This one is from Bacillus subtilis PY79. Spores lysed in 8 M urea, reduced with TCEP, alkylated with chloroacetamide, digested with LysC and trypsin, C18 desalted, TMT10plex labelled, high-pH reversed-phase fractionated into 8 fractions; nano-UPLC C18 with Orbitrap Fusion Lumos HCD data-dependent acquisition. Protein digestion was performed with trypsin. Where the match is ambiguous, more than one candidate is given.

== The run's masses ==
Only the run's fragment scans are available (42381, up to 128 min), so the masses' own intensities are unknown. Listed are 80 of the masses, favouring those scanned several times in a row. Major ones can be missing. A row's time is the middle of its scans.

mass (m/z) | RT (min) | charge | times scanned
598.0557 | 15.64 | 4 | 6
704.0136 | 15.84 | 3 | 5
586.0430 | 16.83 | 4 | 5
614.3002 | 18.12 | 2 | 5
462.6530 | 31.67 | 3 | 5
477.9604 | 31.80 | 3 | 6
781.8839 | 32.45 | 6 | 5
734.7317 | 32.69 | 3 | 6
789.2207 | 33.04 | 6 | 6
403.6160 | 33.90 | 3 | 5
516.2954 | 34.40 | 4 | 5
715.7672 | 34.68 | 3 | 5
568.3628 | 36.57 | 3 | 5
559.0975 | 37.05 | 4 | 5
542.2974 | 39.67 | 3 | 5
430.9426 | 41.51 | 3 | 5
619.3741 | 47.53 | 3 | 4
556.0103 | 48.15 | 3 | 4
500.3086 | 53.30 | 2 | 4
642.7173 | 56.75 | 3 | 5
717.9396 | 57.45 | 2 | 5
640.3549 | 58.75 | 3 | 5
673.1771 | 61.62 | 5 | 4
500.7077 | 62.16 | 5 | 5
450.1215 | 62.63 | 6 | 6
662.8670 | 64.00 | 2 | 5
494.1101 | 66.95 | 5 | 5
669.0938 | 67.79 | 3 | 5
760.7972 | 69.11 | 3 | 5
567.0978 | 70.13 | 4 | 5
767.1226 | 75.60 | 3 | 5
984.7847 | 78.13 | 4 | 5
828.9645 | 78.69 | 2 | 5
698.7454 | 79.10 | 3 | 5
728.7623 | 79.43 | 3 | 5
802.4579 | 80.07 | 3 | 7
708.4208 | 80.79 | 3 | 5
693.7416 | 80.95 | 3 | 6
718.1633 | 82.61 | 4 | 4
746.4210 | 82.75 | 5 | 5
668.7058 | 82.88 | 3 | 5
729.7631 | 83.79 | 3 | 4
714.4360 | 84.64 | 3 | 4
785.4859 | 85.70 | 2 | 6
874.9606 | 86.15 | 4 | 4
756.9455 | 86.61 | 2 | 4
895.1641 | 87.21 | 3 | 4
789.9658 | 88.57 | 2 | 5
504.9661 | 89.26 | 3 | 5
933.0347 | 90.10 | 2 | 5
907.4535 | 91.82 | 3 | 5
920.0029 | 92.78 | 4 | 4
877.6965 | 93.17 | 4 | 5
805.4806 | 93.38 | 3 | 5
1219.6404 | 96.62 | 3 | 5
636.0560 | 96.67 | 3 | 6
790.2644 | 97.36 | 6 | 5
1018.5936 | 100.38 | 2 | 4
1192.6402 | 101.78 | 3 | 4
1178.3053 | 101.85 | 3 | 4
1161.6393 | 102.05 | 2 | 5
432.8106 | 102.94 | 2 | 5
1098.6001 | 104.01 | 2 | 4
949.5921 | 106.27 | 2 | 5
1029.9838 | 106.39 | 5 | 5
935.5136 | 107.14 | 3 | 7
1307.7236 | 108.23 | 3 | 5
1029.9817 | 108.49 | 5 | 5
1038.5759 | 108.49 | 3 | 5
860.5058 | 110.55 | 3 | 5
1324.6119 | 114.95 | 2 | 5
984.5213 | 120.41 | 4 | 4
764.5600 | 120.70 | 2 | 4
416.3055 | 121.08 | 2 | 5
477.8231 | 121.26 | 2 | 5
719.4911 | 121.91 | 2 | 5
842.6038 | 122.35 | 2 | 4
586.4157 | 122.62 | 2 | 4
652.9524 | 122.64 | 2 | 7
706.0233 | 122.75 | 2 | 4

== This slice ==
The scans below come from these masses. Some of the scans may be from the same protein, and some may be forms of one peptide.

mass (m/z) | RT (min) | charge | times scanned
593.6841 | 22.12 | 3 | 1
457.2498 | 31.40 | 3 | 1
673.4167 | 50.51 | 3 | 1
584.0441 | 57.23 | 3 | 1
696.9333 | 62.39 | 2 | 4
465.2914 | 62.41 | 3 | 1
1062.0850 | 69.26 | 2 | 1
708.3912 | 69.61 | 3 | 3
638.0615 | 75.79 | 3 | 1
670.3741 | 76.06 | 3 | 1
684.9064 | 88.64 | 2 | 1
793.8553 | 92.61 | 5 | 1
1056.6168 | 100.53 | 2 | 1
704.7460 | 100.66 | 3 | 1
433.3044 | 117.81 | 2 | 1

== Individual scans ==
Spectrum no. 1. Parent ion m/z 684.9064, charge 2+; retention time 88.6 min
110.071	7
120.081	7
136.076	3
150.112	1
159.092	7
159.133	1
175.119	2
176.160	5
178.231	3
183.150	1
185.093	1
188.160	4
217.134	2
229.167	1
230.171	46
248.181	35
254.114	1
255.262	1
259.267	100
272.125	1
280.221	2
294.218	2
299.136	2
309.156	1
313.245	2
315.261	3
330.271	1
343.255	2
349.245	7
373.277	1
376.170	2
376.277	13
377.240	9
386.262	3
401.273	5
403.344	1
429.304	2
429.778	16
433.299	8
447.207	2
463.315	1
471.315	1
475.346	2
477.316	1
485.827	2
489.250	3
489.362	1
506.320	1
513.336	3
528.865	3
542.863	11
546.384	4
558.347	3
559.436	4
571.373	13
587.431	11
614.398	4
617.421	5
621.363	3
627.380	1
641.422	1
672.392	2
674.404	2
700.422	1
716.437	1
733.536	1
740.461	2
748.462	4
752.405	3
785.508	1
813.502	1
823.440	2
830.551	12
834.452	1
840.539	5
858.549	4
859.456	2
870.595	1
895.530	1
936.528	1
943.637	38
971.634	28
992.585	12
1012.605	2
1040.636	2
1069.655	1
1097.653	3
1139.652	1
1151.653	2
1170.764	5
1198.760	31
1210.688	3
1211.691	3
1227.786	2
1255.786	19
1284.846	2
Plausible peptides:
* (tmt)-FPFMAIGK(tmt)	0.90
Fragment assignments: 376.28 y1; 433.30 y2; 546.38 y3; 617.42 y4; 748.46 y5; 895.53 y6; 992.59 y7; 377.24 b1; 621.36 b3; 752.41 b4; 823.44 b5; 936.53 b6; 349.25 a1; 120.08 immonium F; 230.17 cleaved tag

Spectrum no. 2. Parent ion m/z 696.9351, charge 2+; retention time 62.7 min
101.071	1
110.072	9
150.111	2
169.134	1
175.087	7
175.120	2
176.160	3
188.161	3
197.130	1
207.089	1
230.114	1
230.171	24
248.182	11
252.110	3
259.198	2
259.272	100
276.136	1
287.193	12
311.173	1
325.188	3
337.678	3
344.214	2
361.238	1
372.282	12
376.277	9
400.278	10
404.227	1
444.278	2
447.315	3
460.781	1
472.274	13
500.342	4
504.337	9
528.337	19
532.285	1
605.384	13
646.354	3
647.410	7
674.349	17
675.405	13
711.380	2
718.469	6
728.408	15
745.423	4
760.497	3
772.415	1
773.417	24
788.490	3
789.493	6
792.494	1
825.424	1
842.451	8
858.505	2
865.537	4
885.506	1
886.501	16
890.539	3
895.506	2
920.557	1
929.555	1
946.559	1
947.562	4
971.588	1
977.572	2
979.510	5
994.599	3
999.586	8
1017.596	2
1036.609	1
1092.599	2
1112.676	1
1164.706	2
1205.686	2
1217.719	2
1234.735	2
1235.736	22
Plausible peptides:
* (tmt)-GIQFITGAK(tmt)	0.99
Fragment assignments: 376.28 y1; 447.32 y2; 504.34 y3; 605.38 y4; 718.47 y5; 865.54 y6; 287.19 b1; 400.28 b2; 528.34 b3; 675.41 b4; 788.49 b5; 946.56 b7; 1017.60 b8; 999.59 b8-H2O; 259.20 a1; 372.28 a2; 500.34 a3; 647.41 a4; 760.50 a5; 230.11 TGA internal; 101.07 immonium Q; 230.17 cleaved tag

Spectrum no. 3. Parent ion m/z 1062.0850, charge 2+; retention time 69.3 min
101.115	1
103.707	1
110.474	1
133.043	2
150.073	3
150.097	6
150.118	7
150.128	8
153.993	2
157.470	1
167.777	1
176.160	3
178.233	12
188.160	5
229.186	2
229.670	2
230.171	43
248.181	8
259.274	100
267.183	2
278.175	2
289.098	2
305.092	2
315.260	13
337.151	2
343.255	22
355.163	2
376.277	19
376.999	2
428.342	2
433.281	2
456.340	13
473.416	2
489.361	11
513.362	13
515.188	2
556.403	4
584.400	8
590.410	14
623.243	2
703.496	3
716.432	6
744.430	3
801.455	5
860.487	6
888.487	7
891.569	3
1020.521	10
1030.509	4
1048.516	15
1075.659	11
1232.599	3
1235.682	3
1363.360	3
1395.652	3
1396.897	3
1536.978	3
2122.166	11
Plausible peptides:
* (tmt)-LLGAC(cam)GSC(cam)PSSTITLK(tmt)	0.99
Fragment assignments: 376.28 y1; 489.36 y2; 590.41 y3; 703.50 y4; 891.57 y6; 1075.66 y8; 1235.68 y9; 343.26 b1; 456.34 b2; 513.36 b3; 584.40 b4; 744.43 b5; 801.46 b6; 888.49 b7; 1048.52 b8; 1232.60 b10; 1030.51 b8-H2O; 315.26 a1; 428.34 a2; 556.40 a4; 716.43 a5; 860.49 a7; 1020.52 a8; 289.10 GAC(cam) internal; 305.09 C(cam)GS internal; 133.04 immonium C(cam); 230.17 cleaved tag

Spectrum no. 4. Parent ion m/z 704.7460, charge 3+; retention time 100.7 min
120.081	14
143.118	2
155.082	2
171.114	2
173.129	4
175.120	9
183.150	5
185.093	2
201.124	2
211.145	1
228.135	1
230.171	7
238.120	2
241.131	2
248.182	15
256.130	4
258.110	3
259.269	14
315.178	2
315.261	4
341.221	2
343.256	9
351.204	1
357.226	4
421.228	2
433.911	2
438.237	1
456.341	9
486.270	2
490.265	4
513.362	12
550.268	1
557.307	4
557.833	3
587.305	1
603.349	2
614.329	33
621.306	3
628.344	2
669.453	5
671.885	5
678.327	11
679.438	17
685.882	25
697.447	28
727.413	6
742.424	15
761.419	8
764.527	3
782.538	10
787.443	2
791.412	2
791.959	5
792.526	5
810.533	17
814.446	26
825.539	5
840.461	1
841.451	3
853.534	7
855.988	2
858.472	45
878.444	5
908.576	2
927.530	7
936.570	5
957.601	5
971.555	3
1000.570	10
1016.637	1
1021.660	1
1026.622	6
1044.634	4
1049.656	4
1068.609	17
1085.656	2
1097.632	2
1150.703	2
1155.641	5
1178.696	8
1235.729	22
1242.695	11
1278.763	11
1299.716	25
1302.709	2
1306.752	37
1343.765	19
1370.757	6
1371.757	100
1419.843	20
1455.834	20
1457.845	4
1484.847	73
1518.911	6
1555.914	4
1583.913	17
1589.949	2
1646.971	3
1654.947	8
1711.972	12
Plausible peptides:
* (tmt)-ILGPSIFSPLPGTISVER	0.99
Fragment assignments: 175.12 y1; 490.27 y4; 603.35 y5; 761.42 y7; 858.47 y8; 971.56 y9; 1068.61 y10; 1155.64 y11; 1302.71 y12; 343.26 b1; 456.34 b2; 513.36 b3; 697.45 b5; 810.53 b6; 957.60 b7; 1044.63 b8; 840.46 y8-H2O; 841.45 y8-NH3; 421.23 y8-NH3²⁺; 679.44 b5-H2O; 792.53 b6-H2O; 1026.62 b8-H2O; 315.26 a1; 669.45 a5; 782.54 a6; 1016.64 a8; 238.12 PGT-H2O internal; 256.13 PGT internal; 120.08 immonium F; 230.17 cleaved tag

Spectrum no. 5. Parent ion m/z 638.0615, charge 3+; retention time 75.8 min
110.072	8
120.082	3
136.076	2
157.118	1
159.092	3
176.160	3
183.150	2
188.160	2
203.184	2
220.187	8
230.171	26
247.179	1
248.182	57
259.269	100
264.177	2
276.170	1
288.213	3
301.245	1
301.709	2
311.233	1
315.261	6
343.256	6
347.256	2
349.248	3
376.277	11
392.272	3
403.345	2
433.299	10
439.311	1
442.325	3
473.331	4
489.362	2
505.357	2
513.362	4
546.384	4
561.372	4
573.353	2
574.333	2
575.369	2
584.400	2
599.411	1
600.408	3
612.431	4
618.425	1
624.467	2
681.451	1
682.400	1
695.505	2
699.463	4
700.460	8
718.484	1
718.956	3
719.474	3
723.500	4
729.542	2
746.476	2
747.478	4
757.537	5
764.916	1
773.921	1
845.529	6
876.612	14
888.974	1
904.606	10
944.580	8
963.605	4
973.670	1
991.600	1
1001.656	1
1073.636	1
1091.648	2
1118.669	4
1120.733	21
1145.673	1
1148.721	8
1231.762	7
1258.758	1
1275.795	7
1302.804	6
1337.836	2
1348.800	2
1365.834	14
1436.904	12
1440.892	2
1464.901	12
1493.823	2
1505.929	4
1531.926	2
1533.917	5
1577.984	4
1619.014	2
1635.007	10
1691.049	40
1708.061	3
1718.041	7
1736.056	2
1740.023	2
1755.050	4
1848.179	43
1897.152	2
Compared with scan 1, this peptide measures about 543.36 Da heavier. Recurring here: scan 1's y1, y2 and y3.
Plausible peptides:
* (tmt)-IGK(tmt)FPFM(ox)AIGK(tmt)	0.90
Fragment assignments: 376.28 y1; 433.30 y2; 546.38 y3; 343.26 b1; 757.54 b3; 904.61 b4; 1001.66 b5; 1148.72 b6; 599.41 y4-H2O; 700.46 y5-CH4SO; 944.58 y7-CH4SO; 1091.65 y8-CH4SO; 1505.93 y10-CH4SO; 1231.76 b7-CH4SO; 1302.80 b8-CH4SO; 1348.80 b8-H2O; 315.26 a1; 729.54 a3; 876.61 a4; 973.67 a5; 1120.73 a6; 120.08 immonium F; 230.17 cleaved tag

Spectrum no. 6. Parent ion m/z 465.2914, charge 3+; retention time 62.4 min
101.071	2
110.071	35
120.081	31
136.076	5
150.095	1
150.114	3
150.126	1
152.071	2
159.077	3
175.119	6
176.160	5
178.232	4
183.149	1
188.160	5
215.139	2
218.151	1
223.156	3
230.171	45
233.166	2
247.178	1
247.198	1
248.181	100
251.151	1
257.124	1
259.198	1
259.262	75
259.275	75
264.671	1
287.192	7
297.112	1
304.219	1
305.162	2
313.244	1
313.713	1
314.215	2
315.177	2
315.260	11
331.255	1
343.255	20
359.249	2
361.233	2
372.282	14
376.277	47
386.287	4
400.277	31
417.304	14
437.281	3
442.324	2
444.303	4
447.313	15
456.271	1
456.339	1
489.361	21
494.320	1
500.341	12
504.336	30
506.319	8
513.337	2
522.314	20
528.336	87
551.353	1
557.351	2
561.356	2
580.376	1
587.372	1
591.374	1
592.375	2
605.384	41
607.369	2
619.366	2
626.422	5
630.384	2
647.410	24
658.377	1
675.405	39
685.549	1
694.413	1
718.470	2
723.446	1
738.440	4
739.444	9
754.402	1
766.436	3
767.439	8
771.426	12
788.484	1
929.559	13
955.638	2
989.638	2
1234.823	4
Plausible peptides:
* (tmt)-GIQFITGAK(tmt) picked at isotope +1	0.99
Fragment assignments: 376.28 y1; 447.31 y2; 504.34 y3; 605.38 y4; 718.47 y5; 287.19 b1; 400.28 b2; 528.34 b3; 675.41 b4; 788.48 b5; 359.25 y1-NH3; 587.37 y4-H2O; 658.38 b4-NH3; 259.20 a1; 372.28 a2; 500.34 a3; 647.41 a4; 101.07 immonium Q; 120.08 immonium F; 230.17 cleaved tag

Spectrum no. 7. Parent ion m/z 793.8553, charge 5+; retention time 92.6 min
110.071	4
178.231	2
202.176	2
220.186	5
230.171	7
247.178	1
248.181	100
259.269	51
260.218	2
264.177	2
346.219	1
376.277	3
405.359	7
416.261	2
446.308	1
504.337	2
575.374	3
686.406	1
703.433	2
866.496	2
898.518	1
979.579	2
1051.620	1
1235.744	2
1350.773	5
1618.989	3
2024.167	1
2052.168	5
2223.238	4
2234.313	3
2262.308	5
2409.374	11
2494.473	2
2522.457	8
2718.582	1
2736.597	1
Plausible peptides: unknown

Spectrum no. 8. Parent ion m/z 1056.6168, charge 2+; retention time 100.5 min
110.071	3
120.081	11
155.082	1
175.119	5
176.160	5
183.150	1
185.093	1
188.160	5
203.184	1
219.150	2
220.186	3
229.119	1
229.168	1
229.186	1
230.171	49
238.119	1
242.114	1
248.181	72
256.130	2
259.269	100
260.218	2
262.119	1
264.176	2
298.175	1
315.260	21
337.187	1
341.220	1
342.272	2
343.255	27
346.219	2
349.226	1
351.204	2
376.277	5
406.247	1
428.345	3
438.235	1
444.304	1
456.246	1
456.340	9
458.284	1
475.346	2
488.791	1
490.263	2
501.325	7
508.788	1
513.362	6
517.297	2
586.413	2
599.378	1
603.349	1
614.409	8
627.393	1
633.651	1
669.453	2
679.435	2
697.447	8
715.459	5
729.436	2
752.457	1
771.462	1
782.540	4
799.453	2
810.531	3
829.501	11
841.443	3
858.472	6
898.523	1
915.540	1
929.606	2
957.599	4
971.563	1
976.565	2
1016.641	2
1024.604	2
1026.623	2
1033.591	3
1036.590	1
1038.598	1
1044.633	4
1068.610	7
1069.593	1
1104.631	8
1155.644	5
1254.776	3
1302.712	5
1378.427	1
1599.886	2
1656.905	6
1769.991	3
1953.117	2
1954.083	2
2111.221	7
Same neutral mass as scan 4, at another charge and at about the same time. The peaks in common include scan 4's y1, y4, y5, y8, y9, y10, y11 and y12.
Plausible peptides:
* (tmt)-ILGPSIFSPLPGTISVER	0.99
Fragment assignments: 175.12 y1; 490.26 y4; 603.35 y5; 858.47 y8; 971.56 y9; 1068.61 y10; 1155.64 y11; 1302.71 y12; 1599.89 y15; 1656.91 y16; 1769.99 y17; 343.26 b1; 456.34 b2; 513.36 b3; 697.45 b5; 810.53 b6; 957.60 b7; 1044.63 b8; 1254.78 b10; 841.44 y8-NH3; 679.44 b5-H2O; 1026.62 b8-H2O; 315.26 a1; 428.35 a2; 669.45 a5; 782.54 a6; 929.61 a7; 1016.64 a8; 238.12 PGT-H2O internal; 242.11 GPS internal; 256.13 PGT internal; 298.18 PSI internal; 456.25 PGTIS internal; 120.08 immonium F; 230.17 cleaved tag

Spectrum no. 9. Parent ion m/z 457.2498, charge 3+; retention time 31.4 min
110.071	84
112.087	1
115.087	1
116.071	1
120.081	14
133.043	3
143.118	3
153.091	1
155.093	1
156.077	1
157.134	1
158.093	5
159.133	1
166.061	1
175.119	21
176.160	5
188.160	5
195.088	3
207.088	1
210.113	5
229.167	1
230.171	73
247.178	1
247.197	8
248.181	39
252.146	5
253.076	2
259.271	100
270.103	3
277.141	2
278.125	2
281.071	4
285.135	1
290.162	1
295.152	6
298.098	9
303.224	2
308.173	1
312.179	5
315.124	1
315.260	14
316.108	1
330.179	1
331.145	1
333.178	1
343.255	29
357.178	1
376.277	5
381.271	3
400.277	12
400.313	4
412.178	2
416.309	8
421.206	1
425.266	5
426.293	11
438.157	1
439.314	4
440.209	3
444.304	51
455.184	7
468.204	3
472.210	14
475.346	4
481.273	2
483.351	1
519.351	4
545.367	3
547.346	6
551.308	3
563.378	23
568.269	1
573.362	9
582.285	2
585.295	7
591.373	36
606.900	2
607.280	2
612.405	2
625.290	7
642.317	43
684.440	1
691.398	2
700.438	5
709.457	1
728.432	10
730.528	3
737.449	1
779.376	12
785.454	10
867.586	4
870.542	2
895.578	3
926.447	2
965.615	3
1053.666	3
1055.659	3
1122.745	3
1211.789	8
Plausible peptides:
* (tmt)-LTFHGIC(cam)HR	0.99
Fragment assignments: 175.12 y1; 312.18 y2; 472.21 y3; 585.30 y4; 642.32 y5; 779.38 y6; 926.45 y7; 343.26 b1; 444.30 b2; 591.37 b3; 728.43 b4; 785.45 b5; 158.09 y1-NH3; 295.15 y2-NH3; 455.18 y3-NH3; 568.27 y4-NH3; 625.29 y5-NH3; 426.29 b2-H2O; 573.36 b3-H2O; 315.26 a1; 416.31 a2; 563.38 a3; 700.44 a4; 195.09 HG internal; 270.10 C(cam)H-CO internal; 285.14 FH internal; 298.10 C(cam)H internal; 308.17 HGI internal; 331.15 GIC(cam) internal; 468.20 HGIC(cam) internal; 110.07 immonium H; 112.09 immonium R-NH3; 120.08 immonium F; 133.04 immonium C(cam); 230.17 cleaved tag

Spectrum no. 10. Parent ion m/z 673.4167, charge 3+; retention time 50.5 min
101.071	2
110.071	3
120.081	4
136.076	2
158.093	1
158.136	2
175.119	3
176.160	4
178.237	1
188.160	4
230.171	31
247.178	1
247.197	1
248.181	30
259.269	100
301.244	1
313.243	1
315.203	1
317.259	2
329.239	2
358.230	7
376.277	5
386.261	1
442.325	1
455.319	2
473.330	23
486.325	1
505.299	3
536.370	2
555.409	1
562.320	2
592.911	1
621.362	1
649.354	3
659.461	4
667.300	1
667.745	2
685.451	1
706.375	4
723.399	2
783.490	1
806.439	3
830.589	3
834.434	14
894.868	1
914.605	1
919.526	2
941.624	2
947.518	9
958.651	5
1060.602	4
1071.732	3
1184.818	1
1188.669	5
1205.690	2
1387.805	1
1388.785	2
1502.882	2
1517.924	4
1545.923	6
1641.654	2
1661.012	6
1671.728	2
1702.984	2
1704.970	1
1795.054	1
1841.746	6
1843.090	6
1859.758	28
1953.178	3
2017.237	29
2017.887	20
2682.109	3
Plausible peptides:
* (tmt)-QFGSGQIIQK(tmt)PK(tmt)	0.99
Fragment assignments: 376.28 y1; 473.33 y2; 830.59 y3; 958.65 y4; 1071.73 y5; 536.37 y5²⁺; 1184.82 y6; 592.91 y6²⁺; 685.45 y8²⁺; 1661.01 y11; 358.23 b1; 505.30 b2; 562.32 b3; 649.35 b4; 706.38 b5; 834.43 b6; 947.52 b7; 1060.60 b8; 1188.67 b9; 1545.92 b10; 455.32 y2-H2O; 941.62 y4-NH3; 621.36 a4; 806.44 a6; 919.53 a7; 1517.92 a10; 667.75 precursor-NH3³⁺; 101.07 immonium Q; 120.08 immonium F; 230.17 cleaved tag

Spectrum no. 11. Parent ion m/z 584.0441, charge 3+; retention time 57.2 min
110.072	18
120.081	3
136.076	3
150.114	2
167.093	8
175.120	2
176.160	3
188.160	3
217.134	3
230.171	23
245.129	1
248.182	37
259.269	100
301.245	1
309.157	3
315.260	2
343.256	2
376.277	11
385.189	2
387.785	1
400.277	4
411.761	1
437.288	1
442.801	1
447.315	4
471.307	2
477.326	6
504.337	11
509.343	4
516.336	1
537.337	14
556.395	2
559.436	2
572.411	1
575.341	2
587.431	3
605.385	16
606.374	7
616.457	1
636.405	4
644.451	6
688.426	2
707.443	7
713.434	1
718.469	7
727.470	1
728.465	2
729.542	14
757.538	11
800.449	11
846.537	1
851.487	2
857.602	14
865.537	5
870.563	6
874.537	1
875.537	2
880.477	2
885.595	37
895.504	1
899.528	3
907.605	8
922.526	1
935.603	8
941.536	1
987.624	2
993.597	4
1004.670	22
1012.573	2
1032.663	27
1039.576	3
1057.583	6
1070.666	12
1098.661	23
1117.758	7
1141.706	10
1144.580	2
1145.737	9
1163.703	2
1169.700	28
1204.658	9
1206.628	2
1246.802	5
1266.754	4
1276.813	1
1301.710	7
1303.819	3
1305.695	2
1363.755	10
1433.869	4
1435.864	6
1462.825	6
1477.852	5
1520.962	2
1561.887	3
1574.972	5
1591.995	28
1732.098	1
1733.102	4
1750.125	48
Against scan 2, the neutral mass is about 357.25 Da heavier. Shared peaks include that scan's y1, y2, y3, y4, y5 and y6. Shifted by that mass: scan 2's b1 to 644.45 (b2 here), b2 to 757.54 (b3 here), b3 to 885.60 (b4 here), b4 to 1032.66 (b5 here), b7 to 1303.82 (b8 here).
Plausible peptides:
* (tmt)-K(tmt)GIQFITGAK(tmt)	0.99
Fragment assignments: 376.28 y1; 447.32 y2; 504.34 y3; 605.39 y4; 718.47 y5; 865.54 y6; 993.60 y7; 1163.70 y9; 587.43 b1; 644.45 b2; 757.54 b3; 885.60 b4; 1032.66 b5; 1246.80 b7; 1303.82 b8; 559.44 a1; 616.46 a2; 729.54 a3; 857.60 a4; 1004.67 a5; 1750.13 precursor; 120.08 immonium F; 230.17 cleaved tag

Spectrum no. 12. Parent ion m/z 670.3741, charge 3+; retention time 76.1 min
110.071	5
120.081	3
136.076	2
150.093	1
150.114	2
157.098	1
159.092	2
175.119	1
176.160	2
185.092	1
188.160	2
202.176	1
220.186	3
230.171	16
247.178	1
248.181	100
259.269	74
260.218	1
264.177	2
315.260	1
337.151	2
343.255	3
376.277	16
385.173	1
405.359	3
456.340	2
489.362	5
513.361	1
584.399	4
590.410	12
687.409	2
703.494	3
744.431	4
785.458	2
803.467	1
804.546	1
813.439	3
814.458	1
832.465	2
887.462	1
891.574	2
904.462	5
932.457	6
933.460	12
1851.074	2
Relative to scan 3, the neutral mass is about 114.05 Da lighter. The peaks in common include that scan's b2, b3, b4, y1, y2, y3, y4 and y6. Moved by the same mass: scan 3's b6 to 687.41 (b5 here).
Plausible peptides:
* (tmt)-LLGACGSCPSSTITLK(tmt)	0.99
Fragment assignments: 376.28 y1; 489.36 y2; 590.41 y3; 703.49 y4; 804.55 y5; 891.57 y6; 343.26 b1; 456.34 b2; 513.36 b3; 584.40 b4; 687.41 b5; 744.43 b6; 315.26 a1; 230.17 cleaved tag

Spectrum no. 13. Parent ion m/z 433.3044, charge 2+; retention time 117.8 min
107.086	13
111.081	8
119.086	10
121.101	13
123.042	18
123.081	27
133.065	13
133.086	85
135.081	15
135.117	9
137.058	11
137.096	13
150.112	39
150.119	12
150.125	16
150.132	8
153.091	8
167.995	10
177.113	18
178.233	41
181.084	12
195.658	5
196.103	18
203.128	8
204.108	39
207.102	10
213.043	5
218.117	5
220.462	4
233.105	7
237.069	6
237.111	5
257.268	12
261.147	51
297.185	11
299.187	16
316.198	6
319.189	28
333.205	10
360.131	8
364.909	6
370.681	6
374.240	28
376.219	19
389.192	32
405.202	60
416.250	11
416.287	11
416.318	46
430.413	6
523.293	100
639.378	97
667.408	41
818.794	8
Plausible peptides: no peptide assigned

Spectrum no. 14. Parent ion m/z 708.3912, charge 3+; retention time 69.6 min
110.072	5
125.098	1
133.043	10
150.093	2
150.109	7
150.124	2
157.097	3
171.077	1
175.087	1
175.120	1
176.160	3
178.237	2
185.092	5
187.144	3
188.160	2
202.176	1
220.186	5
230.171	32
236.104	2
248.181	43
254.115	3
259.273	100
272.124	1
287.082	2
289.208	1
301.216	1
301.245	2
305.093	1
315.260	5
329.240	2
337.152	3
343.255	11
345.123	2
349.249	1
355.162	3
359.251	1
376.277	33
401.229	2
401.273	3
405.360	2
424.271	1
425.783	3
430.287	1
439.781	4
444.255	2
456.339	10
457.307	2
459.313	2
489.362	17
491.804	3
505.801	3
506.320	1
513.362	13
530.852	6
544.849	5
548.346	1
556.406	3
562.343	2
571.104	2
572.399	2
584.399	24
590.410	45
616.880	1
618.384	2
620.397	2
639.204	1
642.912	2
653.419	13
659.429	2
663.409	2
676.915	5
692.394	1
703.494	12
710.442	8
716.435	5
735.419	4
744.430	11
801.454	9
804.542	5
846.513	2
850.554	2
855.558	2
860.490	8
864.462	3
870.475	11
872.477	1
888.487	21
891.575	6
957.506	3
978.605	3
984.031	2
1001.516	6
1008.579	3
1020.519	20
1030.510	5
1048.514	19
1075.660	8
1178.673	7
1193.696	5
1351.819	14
Same neutral mass as scan 3, at another charge and at about the same time. Shared peaks include that scan's b7, b8, y1, y2, y3, y4, y6 and y8.
Plausible peptides:
* (tmt)-LLGAC(cam)GSC(cam)PSSTITLK(tmt)	0.99
Fragment assignments: 376.28 y1; 489.36 y2; 590.41 y3; 703.49 y4; 804.54 y5; 891.58 y6; 978.61 y7; 1075.66 y8; 343.26 b1; 456.34 b2; 513.36 b3; 584.40 b4; 744.43 b5; 801.45 b6; 888.49 b7; 1048.51 b8; 359.25 y1-NH3; 572.40 y3-H2O; 870.48 b7-H2O; 1030.51 b8-H2O; 315.26 a1; 556.41 a4; 716.44 a5; 860.49 a7; 1020.52 a8; 254.12 PSS-H2O internal; 272.12 PSS internal; 287.08 C(cam)GS-H2O internal; 305.09 C(cam)GS internal; 345.12 SC(cam)P internal; 133.04 immonium C(cam); 230.17 cleaved tag

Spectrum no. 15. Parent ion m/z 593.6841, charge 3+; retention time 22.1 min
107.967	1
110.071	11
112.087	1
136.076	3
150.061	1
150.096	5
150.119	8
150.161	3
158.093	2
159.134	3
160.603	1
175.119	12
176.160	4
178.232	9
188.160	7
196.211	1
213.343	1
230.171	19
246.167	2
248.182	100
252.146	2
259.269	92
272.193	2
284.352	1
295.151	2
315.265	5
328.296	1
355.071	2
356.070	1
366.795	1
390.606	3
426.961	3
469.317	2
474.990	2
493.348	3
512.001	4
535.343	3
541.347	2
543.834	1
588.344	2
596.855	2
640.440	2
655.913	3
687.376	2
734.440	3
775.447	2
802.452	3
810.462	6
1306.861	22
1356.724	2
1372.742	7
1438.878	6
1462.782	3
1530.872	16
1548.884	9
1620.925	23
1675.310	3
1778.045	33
Plausible peptides: unassigned

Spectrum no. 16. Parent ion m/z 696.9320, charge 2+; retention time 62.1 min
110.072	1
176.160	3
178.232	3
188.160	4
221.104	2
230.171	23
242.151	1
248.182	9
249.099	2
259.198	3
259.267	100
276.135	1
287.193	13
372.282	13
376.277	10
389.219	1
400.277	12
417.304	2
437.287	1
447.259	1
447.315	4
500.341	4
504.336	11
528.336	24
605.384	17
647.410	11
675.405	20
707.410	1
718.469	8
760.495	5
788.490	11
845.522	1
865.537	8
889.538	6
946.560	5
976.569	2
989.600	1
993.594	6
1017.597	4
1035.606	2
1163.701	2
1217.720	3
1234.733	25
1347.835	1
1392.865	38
Same precursor as scan 2. Recurring here: scan 2's b7, b8, y1, y2, y3, y4, y5 and y6.
Plausible peptides:
* (tmt)-GIQFITGAK(tmt)	0.99
Fragment assignments: 376.28 y1; 447.32 y2; 504.34 y3; 605.38 y4; 718.47 y5; 865.54 y6; 993.59 y7; 287.19 b1; 400.28 b2; 528.34 b3; 675.41 b4; 788.49 b5; 889.54 b6; 946.56 b7; 1017.60 b8; 976.57 y7-NH3; 259.20 a1; 372.28 a2; 500.34 a3; 647.41 a4; 760.50 a5; 989.60 a8; 1392.87 precursor; 242.15 IQ internal; 276.14 QF internal; 389.22 IQF internal; 230.17 cleaved tag

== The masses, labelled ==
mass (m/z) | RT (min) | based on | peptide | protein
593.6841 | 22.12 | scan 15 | unknown | -
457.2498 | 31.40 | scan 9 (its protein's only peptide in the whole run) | (tmt)-LTFHGIC(cam)HR | fur (rests on one peptide)
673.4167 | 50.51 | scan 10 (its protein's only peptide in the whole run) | (tmt)-QFGSGQIIQK(tmt)PK(tmt) | skfF (rests on one peptide)
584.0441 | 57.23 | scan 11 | (tmt)-K(tmt)GIQFITGAK(tmt) | bfmBC
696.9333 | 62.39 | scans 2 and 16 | (tmt)-GIQFITGAK(tmt) | bfmBC
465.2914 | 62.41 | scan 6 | (tmt)-GIQFITGAK(tmt) picked at isotope +1 | bfmBC
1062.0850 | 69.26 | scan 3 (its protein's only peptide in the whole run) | (tmt)-LLGAC(cam)GSC(cam)PSSTITLK(tmt) | yutI (rests on one peptide)
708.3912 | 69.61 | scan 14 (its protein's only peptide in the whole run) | (tmt)-LLGAC(cam)GSC(cam)PSSTITLK(tmt) | yutI (rests on one peptide)
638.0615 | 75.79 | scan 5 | (tmt)-IGK(tmt)FPFM(ox)AIGK(tmt) | bfmBC
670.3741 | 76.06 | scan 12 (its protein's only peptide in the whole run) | (tmt)-LLGACGSCPSSTITLK(tmt) | yutI (rests on one peptide)
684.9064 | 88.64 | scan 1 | (tmt)-FPFMAIGK(tmt) | bfmBC
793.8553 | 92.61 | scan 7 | unknown | -
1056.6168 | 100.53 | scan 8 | (tmt)-ILGPSIFSPLPGTISVER | bfmBC
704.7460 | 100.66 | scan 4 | (tmt)-ILGPSIFSPLPGTISVER | bfmBC
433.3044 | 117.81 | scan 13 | unknown | -

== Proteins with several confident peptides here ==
- Scans 1, 2, 4, 5, 6, 8, 11 and 16: 5 peptides of Dihydrolipoyl dehydrogenase (bfmBC, P54533). These scans cover residues 116-133, 235-244 and 384-394 of its 474 residues.